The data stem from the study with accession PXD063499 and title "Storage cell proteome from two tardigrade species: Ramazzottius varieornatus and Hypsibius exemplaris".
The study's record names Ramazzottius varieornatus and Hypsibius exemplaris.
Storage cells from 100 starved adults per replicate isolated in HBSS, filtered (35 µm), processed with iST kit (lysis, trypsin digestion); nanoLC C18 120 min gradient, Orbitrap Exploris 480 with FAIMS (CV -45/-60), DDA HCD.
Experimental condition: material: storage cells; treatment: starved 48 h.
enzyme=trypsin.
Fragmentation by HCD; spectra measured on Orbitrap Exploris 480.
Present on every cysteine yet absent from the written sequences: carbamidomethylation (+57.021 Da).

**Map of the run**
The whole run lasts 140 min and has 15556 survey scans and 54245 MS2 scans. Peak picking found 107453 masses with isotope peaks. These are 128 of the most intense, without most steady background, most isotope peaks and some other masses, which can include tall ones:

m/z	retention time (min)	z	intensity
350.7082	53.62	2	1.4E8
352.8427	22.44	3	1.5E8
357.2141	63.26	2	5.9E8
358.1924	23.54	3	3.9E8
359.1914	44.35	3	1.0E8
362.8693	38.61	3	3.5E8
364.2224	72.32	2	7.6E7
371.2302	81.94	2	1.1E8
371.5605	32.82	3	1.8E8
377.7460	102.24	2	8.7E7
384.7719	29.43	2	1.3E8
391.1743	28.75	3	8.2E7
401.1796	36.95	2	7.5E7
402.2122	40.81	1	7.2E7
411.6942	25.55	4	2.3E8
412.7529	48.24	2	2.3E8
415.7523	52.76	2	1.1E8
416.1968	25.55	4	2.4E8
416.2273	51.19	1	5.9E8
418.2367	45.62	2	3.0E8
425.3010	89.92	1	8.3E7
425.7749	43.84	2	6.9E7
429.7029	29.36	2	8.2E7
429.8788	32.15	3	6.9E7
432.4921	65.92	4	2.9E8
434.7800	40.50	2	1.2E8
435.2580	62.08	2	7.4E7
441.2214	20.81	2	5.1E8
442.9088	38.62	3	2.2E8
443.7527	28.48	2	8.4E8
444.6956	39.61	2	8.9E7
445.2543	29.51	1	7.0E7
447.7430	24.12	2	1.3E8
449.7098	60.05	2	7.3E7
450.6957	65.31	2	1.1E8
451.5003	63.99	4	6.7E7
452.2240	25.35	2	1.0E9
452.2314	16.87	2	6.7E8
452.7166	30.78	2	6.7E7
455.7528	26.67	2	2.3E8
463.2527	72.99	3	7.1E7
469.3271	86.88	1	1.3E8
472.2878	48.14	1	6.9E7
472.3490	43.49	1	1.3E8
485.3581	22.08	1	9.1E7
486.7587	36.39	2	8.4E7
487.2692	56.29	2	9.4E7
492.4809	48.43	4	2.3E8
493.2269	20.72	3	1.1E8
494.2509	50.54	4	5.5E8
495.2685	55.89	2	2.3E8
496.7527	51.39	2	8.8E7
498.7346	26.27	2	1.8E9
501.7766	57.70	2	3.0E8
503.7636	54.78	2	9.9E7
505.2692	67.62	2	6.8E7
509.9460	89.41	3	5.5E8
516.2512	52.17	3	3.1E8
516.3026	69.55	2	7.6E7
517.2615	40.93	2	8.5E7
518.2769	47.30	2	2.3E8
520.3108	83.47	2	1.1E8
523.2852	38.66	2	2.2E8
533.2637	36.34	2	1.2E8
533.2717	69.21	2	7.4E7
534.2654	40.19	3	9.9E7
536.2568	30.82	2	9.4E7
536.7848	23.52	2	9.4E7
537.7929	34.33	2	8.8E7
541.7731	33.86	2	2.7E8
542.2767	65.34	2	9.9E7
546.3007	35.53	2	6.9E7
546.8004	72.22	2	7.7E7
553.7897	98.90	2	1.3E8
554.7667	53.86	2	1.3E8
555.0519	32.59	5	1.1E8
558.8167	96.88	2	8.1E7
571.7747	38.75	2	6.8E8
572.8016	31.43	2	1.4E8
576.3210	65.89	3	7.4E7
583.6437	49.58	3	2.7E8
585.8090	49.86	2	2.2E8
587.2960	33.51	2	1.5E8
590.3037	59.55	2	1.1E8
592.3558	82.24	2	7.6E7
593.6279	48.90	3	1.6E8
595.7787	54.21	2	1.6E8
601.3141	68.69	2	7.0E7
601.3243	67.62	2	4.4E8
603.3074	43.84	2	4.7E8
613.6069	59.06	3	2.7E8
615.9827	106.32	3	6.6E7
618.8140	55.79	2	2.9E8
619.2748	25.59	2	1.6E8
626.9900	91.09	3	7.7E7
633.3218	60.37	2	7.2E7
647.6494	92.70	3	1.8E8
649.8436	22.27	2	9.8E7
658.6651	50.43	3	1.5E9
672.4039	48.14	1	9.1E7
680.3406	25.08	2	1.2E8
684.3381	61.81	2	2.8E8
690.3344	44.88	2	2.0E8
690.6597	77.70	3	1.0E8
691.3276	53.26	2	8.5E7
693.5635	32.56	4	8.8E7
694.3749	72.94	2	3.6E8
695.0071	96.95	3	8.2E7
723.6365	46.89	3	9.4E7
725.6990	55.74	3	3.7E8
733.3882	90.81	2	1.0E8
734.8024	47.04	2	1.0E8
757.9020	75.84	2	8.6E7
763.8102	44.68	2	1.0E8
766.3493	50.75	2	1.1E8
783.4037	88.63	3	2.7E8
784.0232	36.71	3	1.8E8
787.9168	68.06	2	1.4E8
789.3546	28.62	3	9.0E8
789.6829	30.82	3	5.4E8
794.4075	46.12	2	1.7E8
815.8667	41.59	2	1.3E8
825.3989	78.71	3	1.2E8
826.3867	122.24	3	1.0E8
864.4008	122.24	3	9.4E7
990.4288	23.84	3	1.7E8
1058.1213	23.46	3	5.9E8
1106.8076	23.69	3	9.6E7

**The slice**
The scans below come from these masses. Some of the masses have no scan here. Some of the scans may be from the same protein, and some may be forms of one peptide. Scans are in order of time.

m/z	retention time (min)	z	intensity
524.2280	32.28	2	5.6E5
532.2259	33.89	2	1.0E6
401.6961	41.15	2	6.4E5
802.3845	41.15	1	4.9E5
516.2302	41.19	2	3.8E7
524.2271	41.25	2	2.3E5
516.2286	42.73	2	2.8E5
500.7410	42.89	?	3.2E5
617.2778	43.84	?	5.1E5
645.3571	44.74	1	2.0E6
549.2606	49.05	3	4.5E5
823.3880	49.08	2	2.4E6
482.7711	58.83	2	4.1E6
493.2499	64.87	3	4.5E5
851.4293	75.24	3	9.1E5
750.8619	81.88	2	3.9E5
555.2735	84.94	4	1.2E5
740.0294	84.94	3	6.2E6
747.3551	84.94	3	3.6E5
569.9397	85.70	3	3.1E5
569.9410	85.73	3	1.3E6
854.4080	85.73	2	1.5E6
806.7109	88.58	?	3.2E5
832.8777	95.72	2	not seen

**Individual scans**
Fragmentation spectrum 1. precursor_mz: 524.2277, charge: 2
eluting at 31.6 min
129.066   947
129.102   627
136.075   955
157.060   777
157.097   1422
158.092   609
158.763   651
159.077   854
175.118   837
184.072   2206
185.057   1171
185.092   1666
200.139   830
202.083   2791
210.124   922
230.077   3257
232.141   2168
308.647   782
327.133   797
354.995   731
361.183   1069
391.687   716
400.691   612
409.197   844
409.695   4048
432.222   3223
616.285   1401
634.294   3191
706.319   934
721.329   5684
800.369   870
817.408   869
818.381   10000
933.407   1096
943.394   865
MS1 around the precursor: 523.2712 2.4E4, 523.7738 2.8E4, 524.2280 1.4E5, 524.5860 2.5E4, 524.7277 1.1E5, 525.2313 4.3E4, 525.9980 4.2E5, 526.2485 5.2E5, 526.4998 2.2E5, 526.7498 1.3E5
Candidate: NDPSW(ox)AEGR 90%
Source protein: EB domain-containing protein (RvY_17070-1, A0A1D1W807)
Fragment annotation: {"157.097": "int PS-CO", "158.092": "y1-NH3", "175.118": "y1", "185.092": "int PS", "202.083": "a2", "230.077": "b2", "232.141": "y2", "308.647": "y5-H2O^2+", "327.133": "b3", "361.183": "y3", "400.691": "y7-H2O^2+", "409.695": "y7^2+", "432.222": "y4", "616.285": "y5-H2O", "634.294": "y5", "721.329": "y6", "800.369": "y7-H2O", "818.381": "y7", "933.407": "y8"}

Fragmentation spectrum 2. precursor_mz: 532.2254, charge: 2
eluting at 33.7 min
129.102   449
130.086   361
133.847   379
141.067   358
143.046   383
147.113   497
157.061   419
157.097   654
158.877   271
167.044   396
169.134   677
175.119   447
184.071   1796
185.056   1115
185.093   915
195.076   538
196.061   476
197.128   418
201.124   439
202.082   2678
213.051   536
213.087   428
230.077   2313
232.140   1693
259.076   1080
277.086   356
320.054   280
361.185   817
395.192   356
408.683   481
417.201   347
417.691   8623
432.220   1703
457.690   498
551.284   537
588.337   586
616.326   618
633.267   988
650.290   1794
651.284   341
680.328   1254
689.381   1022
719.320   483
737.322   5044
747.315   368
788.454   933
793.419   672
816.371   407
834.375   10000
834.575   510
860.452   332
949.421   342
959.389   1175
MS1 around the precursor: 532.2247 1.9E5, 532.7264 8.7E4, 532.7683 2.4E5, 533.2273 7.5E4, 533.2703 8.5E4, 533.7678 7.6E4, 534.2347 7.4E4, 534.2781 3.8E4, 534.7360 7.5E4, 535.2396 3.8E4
Relative to scan 1, this peptide measures about 16.00 Da heavier. The peaks in common include that scan's b2, y1, y2, y3 and y4. Moved by the same mass, divided by the ion's charge: scan 1's y5 to 650.290, y6 to 737.322, y7 to 834.375, y7^2+ to 417.691.
Candidate: NDPSW(diox)AEGR 90%
Source protein: EB domain-containing protein (RvY_17070-1, A0A1D1W807)
Fragment annotation: {"157.097": "int PS-CO", "175.119": "y1", "185.093": "int PS", "202.082": "a2", "213.051": "b2-NH3", "213.087": "int DP", "230.077": "b2", "232.140": "y2", "361.185": "y3", "408.683": "y7-H2O^2+", "417.691": "y7^2+", "432.220": "y4", "633.267": "y5-NH3", "650.290": "y5", "737.322": "y6", "816.371": "y7-H2O", "834.375": "y7"}

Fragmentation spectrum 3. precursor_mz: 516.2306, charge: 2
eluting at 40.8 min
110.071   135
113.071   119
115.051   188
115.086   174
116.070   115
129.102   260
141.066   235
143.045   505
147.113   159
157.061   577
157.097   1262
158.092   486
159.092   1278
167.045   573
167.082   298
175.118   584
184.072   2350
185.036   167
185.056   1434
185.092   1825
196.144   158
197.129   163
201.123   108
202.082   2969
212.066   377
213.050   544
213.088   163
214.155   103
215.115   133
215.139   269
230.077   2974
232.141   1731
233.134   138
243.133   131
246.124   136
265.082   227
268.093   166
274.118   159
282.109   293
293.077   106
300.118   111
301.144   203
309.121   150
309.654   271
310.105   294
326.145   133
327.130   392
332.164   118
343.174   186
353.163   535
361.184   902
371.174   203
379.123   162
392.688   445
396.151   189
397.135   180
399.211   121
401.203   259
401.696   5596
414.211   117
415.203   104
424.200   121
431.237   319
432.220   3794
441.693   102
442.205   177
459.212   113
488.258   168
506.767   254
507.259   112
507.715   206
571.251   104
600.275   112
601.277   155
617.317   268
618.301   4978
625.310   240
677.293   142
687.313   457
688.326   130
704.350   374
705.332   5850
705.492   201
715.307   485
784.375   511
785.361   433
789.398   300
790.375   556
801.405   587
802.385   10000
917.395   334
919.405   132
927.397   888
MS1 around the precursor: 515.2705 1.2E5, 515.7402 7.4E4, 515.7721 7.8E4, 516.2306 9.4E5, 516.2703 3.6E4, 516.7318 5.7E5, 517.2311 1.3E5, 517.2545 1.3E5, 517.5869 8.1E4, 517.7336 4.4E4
Against scan 1, this peptide measures about 15.99 Da lighter. Recurring here: that scan's b2, b3, y1, y2, y3 and y4. Moved by the same mass, divided by the ion's charge: scan 1's y5 to 618.301, y6 to 705.332, y7 to 802.385, y7^2+ to 401.696.
Candidate: NDPSWAEGR 99%
Source protein: EB domain-containing protein (RvY_17070-1, A0A1D1W807)
Fragment annotation: {"157.097": "int PS-CO", "158.092": "y1-NH3", "159.092": "imm W", "167.082": "int PS-H2O", "175.118": "y1", "185.092": "int PS", "202.082": "a2", "212.066": "b2-H2O", "213.050": "b2-NH3", "213.088": "int DP", "215.115": "y2-NH3", "230.077": "b2", "232.141": "y2", "246.124": "int SW-CO", "274.118": "int SW", "282.109": "int DPS-H2O", "300.118": "int DPS", "301.144": "y5-NH3^2+", "309.121": "b3-H2O", "309.654": "y5^2+", "310.105": "b3-NH3", "327.130": "b3", "343.174": "y3-H2O", "353.163": "int PSW-H2O", "361.184": "y3", "371.174": "int PSW", "392.688": "y7-H2O^2+", "396.151": "b4-H2O", "397.135": "b4-NH3", "401.696": "y7^2+", "414.211": "y4-H2O", "432.220": "y4", "442.205": "int PSWA", "459.212": "y8^2+", "507.715": "precursor-NH3^2+", "571.251": "int PSWAE", "601.277": "y5-NH3", "618.301": "y5", "705.332": "y6", "784.375": "y7-H2O", "785.361": "y7-NH3", "802.385": "y7"}

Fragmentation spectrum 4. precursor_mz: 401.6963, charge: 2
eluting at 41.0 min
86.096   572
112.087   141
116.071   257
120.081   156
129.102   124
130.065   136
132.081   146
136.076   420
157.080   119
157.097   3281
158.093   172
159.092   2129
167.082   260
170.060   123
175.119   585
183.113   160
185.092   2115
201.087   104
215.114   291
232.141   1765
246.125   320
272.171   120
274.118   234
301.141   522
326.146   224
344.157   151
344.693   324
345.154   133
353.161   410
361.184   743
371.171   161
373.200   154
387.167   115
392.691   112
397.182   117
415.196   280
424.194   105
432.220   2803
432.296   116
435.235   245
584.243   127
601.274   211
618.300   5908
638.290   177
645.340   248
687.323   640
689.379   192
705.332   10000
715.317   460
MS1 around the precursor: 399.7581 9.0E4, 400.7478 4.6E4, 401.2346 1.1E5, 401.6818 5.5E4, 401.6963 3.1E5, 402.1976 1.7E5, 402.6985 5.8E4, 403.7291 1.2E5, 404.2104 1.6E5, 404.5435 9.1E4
Compared with scan 3, the neutral mass is about 229.07 Da lighter. The peaks in common include scan 3's y1, y2, y3, y4, y5 and y6.
Candidate: PSWAEGR 99%
Source protein: EB domain-containing protein (RvY_17070-1, A0A1D1W807)
Fragment annotation: {"112.087": "imm R-NH3", "157.097": "a2", "158.093": "y1-NH3", "159.092": "imm W", "167.082": "b2-H2O", "175.119": "y1", "185.092": "b2", "201.087": "int AE", "215.114": "y2-NH3", "232.141": "y2", "246.125": "int SW-CO", "274.118": "int SW", "301.141": "y5-NH3^2+", "344.157": "y3-NH3", "345.154": "int SWA", "353.161": "b3-H2O", "361.184": "y3", "371.171": "b3", "387.167": "int WAE", "392.691": "precursor-H2O^2+", "415.196": "y4-NH3", "424.194": "b4-H2O", "432.220": "y4", "601.274": "y5-NH3", "618.300": "y5", "687.323": "y6-H2O", "705.332": "y6"}

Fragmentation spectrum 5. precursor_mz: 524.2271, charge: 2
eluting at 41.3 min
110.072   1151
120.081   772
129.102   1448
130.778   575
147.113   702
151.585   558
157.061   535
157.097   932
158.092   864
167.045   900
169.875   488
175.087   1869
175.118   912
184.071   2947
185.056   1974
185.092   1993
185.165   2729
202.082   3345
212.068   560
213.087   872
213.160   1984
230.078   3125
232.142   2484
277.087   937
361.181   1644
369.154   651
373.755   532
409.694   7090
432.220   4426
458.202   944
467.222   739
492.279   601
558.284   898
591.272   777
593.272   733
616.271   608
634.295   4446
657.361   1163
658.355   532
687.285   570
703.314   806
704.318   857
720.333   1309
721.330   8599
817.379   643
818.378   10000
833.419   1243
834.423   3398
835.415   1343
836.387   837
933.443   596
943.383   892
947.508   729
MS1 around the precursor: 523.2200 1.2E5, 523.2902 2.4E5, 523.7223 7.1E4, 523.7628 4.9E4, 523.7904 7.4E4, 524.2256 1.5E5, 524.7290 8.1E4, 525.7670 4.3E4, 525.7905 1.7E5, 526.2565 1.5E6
Same precursor as scan 1, but 10 min later. Recurring here: scan 1's y1, y2, y3, y4, y5, y6, y7 and y7^2+.
Candidate: NDPSW(ox)AEGR 90%
Source protein: EB domain-containing protein (RvY_17070-1, A0A1D1W807)
Fragment annotation: {"157.097": "int PS-CO", "158.092": "y1-NH3", "175.118": "y1", "185.092": "int PS", "202.082": "a2", "212.068": "b2-H2O", "213.087": "int DP", "230.078": "b2", "232.142": "y2", "361.181": "y3", "409.694": "y7^2+", "432.220": "y4", "458.202": "y8-H2O^2+", "634.295": "y5", "687.285": "b6", "703.314": "y6-H2O", "721.330": "y6", "818.378": "y7"}

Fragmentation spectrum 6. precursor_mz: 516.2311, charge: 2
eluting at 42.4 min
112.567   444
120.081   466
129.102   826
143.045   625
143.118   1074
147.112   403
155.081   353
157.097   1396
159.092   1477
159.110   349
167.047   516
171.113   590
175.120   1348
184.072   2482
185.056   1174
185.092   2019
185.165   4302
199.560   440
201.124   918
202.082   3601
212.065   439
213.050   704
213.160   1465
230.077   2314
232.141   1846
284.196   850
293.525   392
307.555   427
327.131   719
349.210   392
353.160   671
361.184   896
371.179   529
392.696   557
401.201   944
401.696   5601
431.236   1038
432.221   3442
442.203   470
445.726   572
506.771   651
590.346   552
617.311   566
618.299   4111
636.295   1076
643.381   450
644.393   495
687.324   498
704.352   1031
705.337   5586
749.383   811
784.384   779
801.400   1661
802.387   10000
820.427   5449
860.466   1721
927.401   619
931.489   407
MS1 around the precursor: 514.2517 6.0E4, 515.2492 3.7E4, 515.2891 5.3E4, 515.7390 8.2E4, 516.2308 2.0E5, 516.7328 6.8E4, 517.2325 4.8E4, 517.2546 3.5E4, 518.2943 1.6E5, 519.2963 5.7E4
The same precursor as scan 3, but 2 min later. Recurring here: scan 3's y1, y2, y3, y4, y5, y6, y7 and y7^2+.
Candidate: NDPSWAEGR 99%
Source protein: EB domain-containing protein (RvY_17070-1, A0A1D1W807)
Fragment annotation: {"157.097": "int PS-CO", "159.092": "imm W", "175.120": "y1", "185.092": "int PS", "202.082": "a2", "212.065": "b2-H2O", "213.050": "b2-NH3", "230.077": "b2", "232.141": "y2", "327.131": "b3", "361.184": "y3", "392.696": "y7-H2O^2+", "401.696": "y7^2+", "432.221": "y4", "618.299": "y5", "687.324": "y6-H2O", "705.337": "y6", "802.387": "y7"}

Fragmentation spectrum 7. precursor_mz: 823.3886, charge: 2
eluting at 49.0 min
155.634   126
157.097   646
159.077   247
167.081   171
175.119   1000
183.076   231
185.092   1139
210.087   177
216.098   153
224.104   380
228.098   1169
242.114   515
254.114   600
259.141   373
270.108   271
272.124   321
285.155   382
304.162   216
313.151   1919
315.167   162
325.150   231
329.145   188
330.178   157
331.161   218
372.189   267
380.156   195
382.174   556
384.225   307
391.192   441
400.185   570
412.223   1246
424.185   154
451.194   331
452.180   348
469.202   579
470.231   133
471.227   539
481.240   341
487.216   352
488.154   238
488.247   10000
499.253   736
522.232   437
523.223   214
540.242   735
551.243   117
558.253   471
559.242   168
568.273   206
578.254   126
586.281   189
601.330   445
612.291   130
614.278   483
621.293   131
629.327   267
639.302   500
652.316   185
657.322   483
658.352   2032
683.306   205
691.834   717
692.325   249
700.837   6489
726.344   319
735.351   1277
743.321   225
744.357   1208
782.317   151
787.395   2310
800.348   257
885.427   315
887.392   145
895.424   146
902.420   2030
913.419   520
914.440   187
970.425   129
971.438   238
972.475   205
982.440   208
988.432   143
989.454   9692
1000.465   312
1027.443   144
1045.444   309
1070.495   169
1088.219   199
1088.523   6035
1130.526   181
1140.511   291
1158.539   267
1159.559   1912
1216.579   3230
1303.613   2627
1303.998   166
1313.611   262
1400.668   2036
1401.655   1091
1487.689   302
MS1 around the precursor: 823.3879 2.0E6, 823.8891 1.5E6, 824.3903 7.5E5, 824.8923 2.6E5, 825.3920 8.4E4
Candidate: ASSPSGAVSDEGIPSER 99%
Source protein: EB domain-containing protein (RvY_17070-1, A0A1D1W807)
Fragment annotation: {"157.097": "int SP-CO", "159.077": "b2", "167.081": "int SP-H2O", "175.119": "y1", "185.092": "int SP", "216.098": "int SGA", "224.104": "int PSG-H2O", "228.098": "b3-H2O", "242.114": "int PSG", "254.114": "int SSP-H2O", "272.124": "int SSP", "304.162": "y2", "313.151": "int PSGA", "315.167": "int SGAV", "325.150": "b4-H2O", "329.145": "int SPSG", "391.192": "y3", "469.202": "b6-H2O", "470.231": "y4-H2O", "487.216": "b6", "488.247": "y4", "499.253": "int PSGAVS", "540.242": "b7-H2O", "558.253": "b7", "601.330": "y5", "629.327": "a8", "652.316": "y13^2+", "657.322": "b8", "658.352": "y6", "691.834": "y14-H2O^2+", "692.325": "y14-NH3^2+", "700.837": "y14^2+", "726.344": "b9-H2O", "735.351": "y15-H2O^2+", "744.357": "b9", "787.395": "y7", "902.420": "y8", "971.438": "y9-H2O", "988.432": "b11", "989.454": "y9", "1027.443": "b12-H2O", "1045.444": "b12", "1088.523": "y10", "1130.526": "a13", "1140.511": "b13-H2O", "1158.539": "b13", "1159.559": "y11", "1216.579": "y12", "1303.613": "y13", "1400.668": "y14", "1487.689": "y15"}

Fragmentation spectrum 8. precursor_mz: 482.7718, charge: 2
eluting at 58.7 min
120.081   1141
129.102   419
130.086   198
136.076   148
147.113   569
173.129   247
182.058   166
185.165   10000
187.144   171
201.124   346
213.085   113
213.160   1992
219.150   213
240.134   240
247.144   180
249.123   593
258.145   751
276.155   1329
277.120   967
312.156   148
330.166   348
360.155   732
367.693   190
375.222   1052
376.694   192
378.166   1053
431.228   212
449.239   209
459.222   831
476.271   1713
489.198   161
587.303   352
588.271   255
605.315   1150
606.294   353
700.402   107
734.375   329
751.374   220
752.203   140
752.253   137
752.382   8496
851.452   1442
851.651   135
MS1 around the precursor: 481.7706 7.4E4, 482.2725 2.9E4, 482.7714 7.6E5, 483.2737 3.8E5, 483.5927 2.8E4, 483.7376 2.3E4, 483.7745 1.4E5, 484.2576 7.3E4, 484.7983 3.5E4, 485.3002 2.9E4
Candidate: LVFETVEK 99%
Source protein: EB domain-containing protein (RvY_17070-1, A0A1D1W807)
Fragment annotation: {"120.081": "imm F", "129.102": "y1-H2O", "130.086": "y1-NH3", "147.113": "y1", "173.129": "int TV-CO", "185.165": "a2", "201.124": "int TV", "213.160": "b2", "219.150": "int VF-CO", "247.144": "int VF", "249.123": "int FE-CO", "258.145": "y2-H2O", "276.155": "y2", "277.120": "int FE", "312.156": "int ETV-H2O", "330.166": "int ETV", "360.155": "int FET-H2O", "367.693": "y6-H2O^2+", "375.222": "y3", "376.694": "y6^2+", "378.166": "int FET", "476.271": "y4", "587.303": "y5-H2O", "605.315": "y5", "734.375": "y6-H2O", "752.382": "y6", "851.452": "y7"}

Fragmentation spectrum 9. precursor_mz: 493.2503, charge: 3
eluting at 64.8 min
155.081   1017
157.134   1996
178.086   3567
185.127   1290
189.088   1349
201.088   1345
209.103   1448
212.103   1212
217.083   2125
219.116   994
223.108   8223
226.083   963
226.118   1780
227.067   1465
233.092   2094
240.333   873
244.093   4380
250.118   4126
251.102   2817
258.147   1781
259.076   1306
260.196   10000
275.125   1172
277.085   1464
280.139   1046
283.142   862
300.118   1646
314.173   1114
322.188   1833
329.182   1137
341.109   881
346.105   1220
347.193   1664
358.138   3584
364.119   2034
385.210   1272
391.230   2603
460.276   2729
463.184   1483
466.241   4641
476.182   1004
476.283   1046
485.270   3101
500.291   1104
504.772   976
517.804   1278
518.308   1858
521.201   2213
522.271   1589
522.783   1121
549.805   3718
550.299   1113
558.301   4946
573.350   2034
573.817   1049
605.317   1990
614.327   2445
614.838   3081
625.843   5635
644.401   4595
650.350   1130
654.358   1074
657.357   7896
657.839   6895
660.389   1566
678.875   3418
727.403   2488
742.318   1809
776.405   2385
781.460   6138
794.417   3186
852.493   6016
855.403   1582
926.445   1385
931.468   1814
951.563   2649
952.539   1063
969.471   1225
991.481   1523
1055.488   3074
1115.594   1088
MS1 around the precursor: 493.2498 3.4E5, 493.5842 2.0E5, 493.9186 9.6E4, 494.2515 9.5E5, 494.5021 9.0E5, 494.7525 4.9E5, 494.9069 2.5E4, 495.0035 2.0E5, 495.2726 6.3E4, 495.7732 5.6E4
Candidate: YSEM(ox)VAHAIAELK 99%
Source protein: HistoneH1_1 (RvY_14568-1, A0A1D1VRV6)
Fragment annotation: {"223.108": "a2", "233.092": "b2-H2O", "251.102": "b2", "260.196": "y2", "280.139": "int AHA", "314.173": "int IAE", "322.188": "int HAI", "346.105": "int SEM(ox)-H2O", "364.119": "int SEM(ox)", "385.210": "int AIAE", "391.230": "y7^2+", "460.276": "y4", "463.184": "b4-CH4SO", "476.283": "y9^2+", "517.804": "y10-CH4SO^2+", "549.805": "y10^2+", "573.350": "y5", "605.317": "y11-H2O^2+", "614.327": "y11^2+", "625.843": "y12-CH4SO^2+", "644.401": "y6", "657.839": "y12^2+", "781.460": "y7", "852.493": "y8", "951.563": "y9"}

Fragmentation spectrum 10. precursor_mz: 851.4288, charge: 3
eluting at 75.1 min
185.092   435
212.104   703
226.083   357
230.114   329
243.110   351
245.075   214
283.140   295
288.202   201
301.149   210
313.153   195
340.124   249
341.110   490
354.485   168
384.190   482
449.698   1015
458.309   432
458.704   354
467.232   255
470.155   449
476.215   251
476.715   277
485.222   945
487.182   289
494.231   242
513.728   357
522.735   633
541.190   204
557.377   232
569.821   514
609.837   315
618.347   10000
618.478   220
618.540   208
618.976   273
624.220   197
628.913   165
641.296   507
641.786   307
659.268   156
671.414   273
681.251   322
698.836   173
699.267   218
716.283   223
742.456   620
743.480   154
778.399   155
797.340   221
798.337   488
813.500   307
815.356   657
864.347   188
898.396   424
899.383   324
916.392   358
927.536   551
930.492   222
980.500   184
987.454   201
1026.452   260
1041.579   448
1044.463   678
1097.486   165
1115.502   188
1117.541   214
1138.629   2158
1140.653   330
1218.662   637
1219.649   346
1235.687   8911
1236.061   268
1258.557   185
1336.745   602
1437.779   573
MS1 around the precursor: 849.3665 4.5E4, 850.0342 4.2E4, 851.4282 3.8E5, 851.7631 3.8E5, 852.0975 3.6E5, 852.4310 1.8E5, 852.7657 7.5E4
Candidate: QNDEATGVTAGATTPPNNAANVGLLR 99%
Source protein: EB domain-containing protein (RvY_17070-1, A0A1D1W807)
Fragment annotation: {"212.104": "int PN", "226.083": "b2-NH3", "230.114": "int ATG", "243.110": "b2", "245.075": "int DE", "288.202": "y2", "301.149": "int TAGA", "340.124": "b3-H2O", "341.110": "b3-NH3", "458.309": "y4", "470.155": "b4-NH3", "487.182": "b4", "541.190": "b5-NH3", "557.377": "y5", "569.821": "y11^2+", "609.837": "y12-NH3^2+", "618.347": "y12^2+", "659.268": "b6", "671.414": "y6", "699.267": "b7-NH3", "716.283": "b7", "742.456": "y7", "797.340": "b8-H2O", "798.337": "b8-NH3", "813.500": "y8", "815.356": "b8", "898.396": "b9-H2O", "899.383": "b9-NH3", "916.392": "b9", "927.536": "y9", "987.454": "b10", "1026.452": "b11-H2O", "1041.579": "y10", "1044.463": "b11", "1097.486": "b12-H2O", "1115.502": "b12", "1138.629": "y11", "1218.662": "y12-NH3", "1235.687": "y12", "1336.745": "y13", "1437.779": "y14"}

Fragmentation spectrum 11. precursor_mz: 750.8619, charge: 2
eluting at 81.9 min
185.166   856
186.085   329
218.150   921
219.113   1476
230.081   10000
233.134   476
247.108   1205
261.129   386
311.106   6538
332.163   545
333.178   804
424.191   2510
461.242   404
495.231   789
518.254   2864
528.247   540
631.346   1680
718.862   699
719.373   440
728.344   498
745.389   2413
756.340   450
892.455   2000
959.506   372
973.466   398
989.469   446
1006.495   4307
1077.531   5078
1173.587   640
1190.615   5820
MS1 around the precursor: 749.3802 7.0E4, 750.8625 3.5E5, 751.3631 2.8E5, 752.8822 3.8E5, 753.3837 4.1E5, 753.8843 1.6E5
Candidate: YM(ox)LANFNLGQDAK 99%
Source protein: HistoneH1_1 (RvY_14568-1, A0A1D1VRV6)
Fragment annotation: {"218.150": "y2", "233.134": "int M(ox)L-CO", "247.108": "b2-CH4SO", "261.129": "int M(ox)L", "311.106": "b2", "332.163": "int M(ox)LA", "333.178": "y3", "424.191": "b3", "461.242": "y4", "495.231": "b4", "518.254": "y5", "631.346": "y6", "718.862": "precursor-CH4SO^2+", "728.344": "a6", "745.389": "y7", "756.340": "b6", "892.455": "y8", "989.469": "y9-NH3", "1006.495": "y9", "1077.531": "y10", "1173.587": "y11-NH3", "1190.615": "y11"}

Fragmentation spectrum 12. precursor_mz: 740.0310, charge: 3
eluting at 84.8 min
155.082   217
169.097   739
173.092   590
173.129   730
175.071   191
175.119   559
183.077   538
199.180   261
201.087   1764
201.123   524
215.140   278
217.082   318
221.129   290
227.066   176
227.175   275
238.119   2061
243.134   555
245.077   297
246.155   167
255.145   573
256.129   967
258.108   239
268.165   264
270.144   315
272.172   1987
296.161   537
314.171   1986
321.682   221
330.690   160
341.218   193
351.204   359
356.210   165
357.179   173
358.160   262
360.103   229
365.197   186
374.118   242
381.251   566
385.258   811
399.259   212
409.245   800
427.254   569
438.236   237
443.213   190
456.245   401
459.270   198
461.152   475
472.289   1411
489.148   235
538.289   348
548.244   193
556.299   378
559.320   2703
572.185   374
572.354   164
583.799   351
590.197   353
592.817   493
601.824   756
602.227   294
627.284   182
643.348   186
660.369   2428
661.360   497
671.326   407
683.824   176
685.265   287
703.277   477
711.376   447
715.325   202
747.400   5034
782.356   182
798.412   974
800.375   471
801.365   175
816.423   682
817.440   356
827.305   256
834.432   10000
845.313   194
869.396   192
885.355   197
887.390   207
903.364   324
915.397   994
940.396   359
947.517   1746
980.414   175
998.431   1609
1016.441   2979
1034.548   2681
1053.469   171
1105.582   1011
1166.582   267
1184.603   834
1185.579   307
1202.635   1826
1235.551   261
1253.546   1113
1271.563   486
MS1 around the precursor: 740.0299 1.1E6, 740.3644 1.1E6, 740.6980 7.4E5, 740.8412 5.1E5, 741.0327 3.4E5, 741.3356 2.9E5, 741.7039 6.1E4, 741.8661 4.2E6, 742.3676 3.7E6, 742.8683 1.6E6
Candidate: EALLEDEDTPASISSTSSLPR 99%
Source protein: EB domain-containing protein (RvY_17070-1, A0A1D1W807)
Fragment annotation: {"169.097": "int PA", "173.092": "a2", "173.129": "int SI-CO", "175.071": "int SS", "175.119": "y1", "183.077": "b2-H2O", "199.180": "int LL-CO", "201.087": "b2", "201.123": "int SI", "215.140": "int LE-CO", "217.082": "int DT", "227.066": "int ED-H2O", "227.175": "int LL", "238.119": "int PAS-H2O", "243.134": "int LE", "245.077": "int ED", "255.145": "y2-NH3", "256.129": "int PAS", "270.144": "int TPA", "272.172": "y2", "296.161": "b3-H2O", "314.171": "b3", "321.682": "y6-H2O^2+", "330.690": "y6^2+", "357.179": "int TPAS", "358.160": "int LED", "360.103": "int DED", "365.197": "y7-H2O^2+", "374.118": "int EDE", "385.258": "y3", "399.259": "a4", "409.245": "b4-H2O", "427.254": "b4", "456.245": "int PASIS", "461.152": "int DEDT", "472.289": "y4", "489.148": "int EDED", "538.289": "b5-H2O", "556.299": "b5", "559.320": "y5", "592.817": "y12-H2O^2+", "601.824": "y12^2+", "643.348": "y6-NH3", "660.369": "y6", "671.326": "b6", "747.400": "y7", "782.356": "b7-H2O", "800.375": "b7", "816.423": "y8-H2O", "834.432": "y8", "915.397": "b8", "947.517": "y9", "998.431": "b9-H2O", "1016.441": "b9", "1034.548": "y10", "1105.582": "y11", "1202.635": "y12", "1253.546": "b12-H2O", "1271.563": "b12"}

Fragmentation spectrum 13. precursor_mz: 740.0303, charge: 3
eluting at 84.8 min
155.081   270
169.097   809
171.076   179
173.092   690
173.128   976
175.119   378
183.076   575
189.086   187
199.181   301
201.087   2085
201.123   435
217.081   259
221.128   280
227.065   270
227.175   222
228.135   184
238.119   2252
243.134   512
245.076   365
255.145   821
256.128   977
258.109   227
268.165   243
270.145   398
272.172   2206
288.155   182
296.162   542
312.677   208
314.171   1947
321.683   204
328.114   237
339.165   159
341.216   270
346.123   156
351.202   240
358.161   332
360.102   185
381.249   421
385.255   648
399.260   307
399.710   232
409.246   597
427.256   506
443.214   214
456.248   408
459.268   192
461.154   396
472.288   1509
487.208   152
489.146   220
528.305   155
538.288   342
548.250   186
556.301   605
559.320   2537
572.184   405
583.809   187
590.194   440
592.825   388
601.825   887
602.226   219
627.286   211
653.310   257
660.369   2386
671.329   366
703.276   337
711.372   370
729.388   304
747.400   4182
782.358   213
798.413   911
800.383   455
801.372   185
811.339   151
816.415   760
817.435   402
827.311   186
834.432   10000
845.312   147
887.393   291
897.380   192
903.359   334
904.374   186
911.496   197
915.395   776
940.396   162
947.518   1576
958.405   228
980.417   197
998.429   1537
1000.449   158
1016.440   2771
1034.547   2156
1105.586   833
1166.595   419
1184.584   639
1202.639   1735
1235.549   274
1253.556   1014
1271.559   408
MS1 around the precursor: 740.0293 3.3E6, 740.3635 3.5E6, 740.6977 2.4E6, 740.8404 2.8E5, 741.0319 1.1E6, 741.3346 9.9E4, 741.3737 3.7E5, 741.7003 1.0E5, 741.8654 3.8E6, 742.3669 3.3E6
Same precursor as scan 12 and at about the same time. The peaks in common include scan 12's y6, y7, y8, y9, y10, y11, y12 and y12^2+.
Candidate: EALLEDEDTPASISSTSSLPR 99%
Source protein: EB domain-containing protein (RvY_17070-1, A0A1D1W807)
Fragment annotation: {"169.097": "int PA", "171.076": "int ST-H2O", "173.092": "a2", "173.128": "int SI-CO", "175.119": "y1", "183.076": "b2-H2O", "189.086": "int ST", "199.181": "int LL-CO", "201.087": "b2", "201.123": "int SI", "217.081": "int DT", "227.065": "int ED-H2O", "227.175": "int LL", "228.135": "y4-NH3^2+", "238.119": "int PAS-H2O", "243.134": "int LE", "245.076": "int ED", "255.145": "y2-NH3", "256.128": "int PAS", "270.145": "int TPA", "272.172": "y2", "288.155": "int SIS", "296.162": "b3-H2O", "314.171": "b3", "321.683": "y6-H2O^2+", "328.114": "int EDT-H2O", "346.123": "int EDT", "358.161": "int LED", "360.102": "int DED", "385.255": "y3", "399.260": "a4", "409.246": "b4-H2O", "427.256": "b4", "456.248": "int PASIS", "461.154": "int DEDT", "472.288": "y4", "487.208": "int LEDE", "489.146": "int EDED", "528.305": "a5", "538.288": "b5-H2O", "556.301": "b5", "559.320": "y5", "601.825": "y12^2+", "653.310": "b6-H2O", "660.369": "y6", "671.329": "b6", "729.388": "y7-H2O", "747.400": "y7", "782.358": "b7-H2O", "816.415": "y8-H2O", "834.432": "y8", "897.380": "b8-H2O", "915.395": "b8", "947.518": "y9", "998.429": "b9-H2O", "1016.440": "b9", "1034.547": "y10", "1105.586": "y11", "1202.639": "y12", "1253.556": "b12-H2O", "1271.559": "b12"}

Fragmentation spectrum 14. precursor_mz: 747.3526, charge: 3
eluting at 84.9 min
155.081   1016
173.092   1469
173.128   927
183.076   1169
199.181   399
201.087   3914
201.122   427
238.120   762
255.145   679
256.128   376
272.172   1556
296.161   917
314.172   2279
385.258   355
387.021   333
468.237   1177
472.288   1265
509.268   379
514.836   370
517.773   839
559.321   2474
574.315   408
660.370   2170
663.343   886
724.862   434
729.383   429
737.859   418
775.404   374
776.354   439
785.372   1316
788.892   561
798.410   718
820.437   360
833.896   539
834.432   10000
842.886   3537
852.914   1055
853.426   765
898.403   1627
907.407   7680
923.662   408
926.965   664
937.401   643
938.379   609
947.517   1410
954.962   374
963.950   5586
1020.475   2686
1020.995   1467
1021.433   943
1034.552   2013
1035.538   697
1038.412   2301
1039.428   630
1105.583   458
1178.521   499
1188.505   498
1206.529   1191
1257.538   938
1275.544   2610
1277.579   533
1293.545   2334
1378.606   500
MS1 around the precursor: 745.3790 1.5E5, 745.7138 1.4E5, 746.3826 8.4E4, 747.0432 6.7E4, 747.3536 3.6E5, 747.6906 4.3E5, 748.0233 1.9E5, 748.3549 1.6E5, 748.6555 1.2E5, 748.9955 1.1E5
Compared with scan 12, this peptide measures about 21.96 Da heavier. The peaks in common include scan 12's y3, y4, y5, y6, y8, y9, y10 and y11. Moved by the same mass: that scan's b12 to 1293.545.
Candidate: EALLEDEDTPASISSTSSLPR and a sodium ion in place of a proton (+21.982 Da), position not fixed by the fragments 90%
Source protein: EB domain-containing protein (RvY_17070-1, A0A1D1W807)
Fragment annotation: {"173.092": "a2", "173.128": "int SI-CO", "183.076": "b2-H2O", "201.087": "b2", "201.122": "int SI", "238.120": "int PAS-H2O", "255.145": "y2-NH3", "256.128": "int PAS", "272.172": "y2", "296.161": "b3-H2O", "314.172": "b3", "385.258": "y3", "472.288": "y4", "509.268": "y10-NH3^2+", "517.773": "y10^2+", "559.321": "y5", "660.370": "y6", "729.383": "y7-H2O", "785.372": "y15^2+", "834.432": "y8", "842.886": "y16^2+", "898.403": "y17-H2O^2+", "907.407": "y17^2+", "947.517": "y9", "963.950": "y18^2+", "1034.552": "y10", "1105.583": "y11", "1188.505": "b11-H2O", "1275.544": "b12-H2O", "1293.545": "b12"}

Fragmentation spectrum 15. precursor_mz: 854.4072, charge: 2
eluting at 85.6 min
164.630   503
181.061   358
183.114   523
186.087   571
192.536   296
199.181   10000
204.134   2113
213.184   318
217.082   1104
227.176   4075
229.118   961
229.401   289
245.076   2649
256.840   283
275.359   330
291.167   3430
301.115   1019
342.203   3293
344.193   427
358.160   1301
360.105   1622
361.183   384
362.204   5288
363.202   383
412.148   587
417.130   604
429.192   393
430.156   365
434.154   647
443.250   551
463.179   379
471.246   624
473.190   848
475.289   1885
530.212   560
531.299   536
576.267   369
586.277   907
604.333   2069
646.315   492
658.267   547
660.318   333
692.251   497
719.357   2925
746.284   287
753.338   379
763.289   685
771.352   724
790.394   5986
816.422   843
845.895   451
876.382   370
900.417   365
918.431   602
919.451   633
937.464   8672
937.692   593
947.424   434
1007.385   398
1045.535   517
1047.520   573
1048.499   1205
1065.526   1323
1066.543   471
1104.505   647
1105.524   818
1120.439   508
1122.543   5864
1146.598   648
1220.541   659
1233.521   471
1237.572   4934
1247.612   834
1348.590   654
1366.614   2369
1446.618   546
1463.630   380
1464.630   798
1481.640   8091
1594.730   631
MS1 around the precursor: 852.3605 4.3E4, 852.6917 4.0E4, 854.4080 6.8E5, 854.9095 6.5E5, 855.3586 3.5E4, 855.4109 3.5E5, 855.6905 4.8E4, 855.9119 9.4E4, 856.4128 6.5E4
Candidate: LLDEDGQFADEIASGK 99%
Source protein: EB domain-containing protein (RvY_17070-1, A0A1D1W807)
Fragment annotation: {"186.087": "int GQ", "199.181": "a2", "204.134": "y2", "217.082": "int DE-CO", "227.176": "b2", "229.118": "int LD", "245.076": "int DE", "291.167": "y3", "301.115": "int DGQ", "342.203": "b3", "344.193": "y4-H2O", "358.160": "int LDE", "360.105": "int DED", "362.204": "y4", "430.156": "int EDGQ", "443.250": "a4", "463.179": "int FADE", "471.246": "b4", "473.190": "int LDED", "475.289": "y5", "586.277": "b5", "604.333": "y6", "719.357": "y7", "753.338": "b7-H2O", "771.352": "b7", "790.394": "y8", "845.895": "precursor-NH3^2+", "900.417": "b8-H2O", "919.451": "y9-H2O", "937.464": "y9", "1047.520": "y10-H2O", "1048.499": "y10-NH3", "1065.526": "y10", "1105.524": "y11-NH3", "1122.543": "y11", "1220.541": "y12-NH3", "1233.521": "b11", "1237.572": "y12", "1366.614": "y13", "1463.630": "y14-H2O", "1481.640": "y14", "1594.730": "y15"}

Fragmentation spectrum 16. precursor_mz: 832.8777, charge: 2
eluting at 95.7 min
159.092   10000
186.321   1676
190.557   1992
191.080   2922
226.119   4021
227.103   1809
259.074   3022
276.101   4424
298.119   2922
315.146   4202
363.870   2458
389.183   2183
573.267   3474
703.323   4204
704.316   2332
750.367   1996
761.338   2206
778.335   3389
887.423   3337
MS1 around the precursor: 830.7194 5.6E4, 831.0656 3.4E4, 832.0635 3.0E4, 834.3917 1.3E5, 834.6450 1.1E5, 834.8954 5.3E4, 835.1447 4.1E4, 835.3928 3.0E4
Candidate: no confident match

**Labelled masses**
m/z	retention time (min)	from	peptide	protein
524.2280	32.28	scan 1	NDPSW(ox)AEGR	EB domain-containing protein (A0A1D1W807)
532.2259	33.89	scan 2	NDPSW(diox)AEGR	EB domain-containing protein (A0A1D1W807)
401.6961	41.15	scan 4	PSWAEGR	EB domain-containing protein (A0A1D1W807)
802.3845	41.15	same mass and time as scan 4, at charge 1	PSWAEGR	EB domain-containing protein (A0A1D1W807)
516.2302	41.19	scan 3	NDPSWAEGR	EB domain-containing protein (A0A1D1W807)
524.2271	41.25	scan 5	NDPSW(ox)AEGR	EB domain-containing protein (A0A1D1W807)
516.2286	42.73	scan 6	NDPSWAEGR	EB domain-containing protein (A0A1D1W807)
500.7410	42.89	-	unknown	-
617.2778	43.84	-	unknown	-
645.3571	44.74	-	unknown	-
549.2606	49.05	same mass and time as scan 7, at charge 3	ASSPSGAVSDEGIPSER	EB domain-containing protein (A0A1D1W807)
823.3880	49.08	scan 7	ASSPSGAVSDEGIPSER	EB domain-containing protein (A0A1D1W807)
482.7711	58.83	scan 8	LVFETVEK	EB domain-containing protein (A0A1D1W807)
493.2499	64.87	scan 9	YSEM(ox)VAHAIAELK	HistoneH1_1 (A0A1D1VRV6)
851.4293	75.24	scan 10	QNDEATGVTAGATTPPNNAANVGLLR	EB domain-containing protein (A0A1D1W807)
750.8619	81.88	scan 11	YM(ox)LANFNLGQDAK	HistoneH1_1 (A0A1D1VRV6)
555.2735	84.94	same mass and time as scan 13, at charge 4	EALLEDEDTPASISSTSSLPR	EB domain-containing protein (A0A1D1W807)
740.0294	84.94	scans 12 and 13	EALLEDEDTPASISSTSSLPR	EB domain-containing protein (A0A1D1W807)
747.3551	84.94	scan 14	EALLEDEDTPASISSTSSLPR and a sodium ion in place of a proton (+21.982 Da), position not fixed by the fragments	EB domain-containing protein (A0A1D1W807)
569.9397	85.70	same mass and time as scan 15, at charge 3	LLDEDGQFADEIASGK	EB domain-containing protein (A0A1D1W807)
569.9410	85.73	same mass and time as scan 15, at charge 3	LLDEDGQFADEIASGK	EB domain-containing protein (A0A1D1W807)
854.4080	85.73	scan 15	LLDEDGQFADEIASGK	EB domain-containing protein (A0A1D1W807)
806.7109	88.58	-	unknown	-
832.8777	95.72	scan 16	unknown	-

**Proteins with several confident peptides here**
- Scans 1, 2, 3, 4, 5, 6, 7, 8, 10, 12, 13, 14 and 15: 7 peptides of EB domain-containing protein (RvY_17070-1, A0A1D1W807). These scans cover residues 47-55, 66-86, 161-186, 221-228, 231-247 and 267-282 of its 306 residues.
- Scans 9 and 11: 2 peptides of HistoneH1_1 (RvY_14568-1, A0A1D1VRV6). These scans cover residues 60-72 and 85-97 of its 400 residues.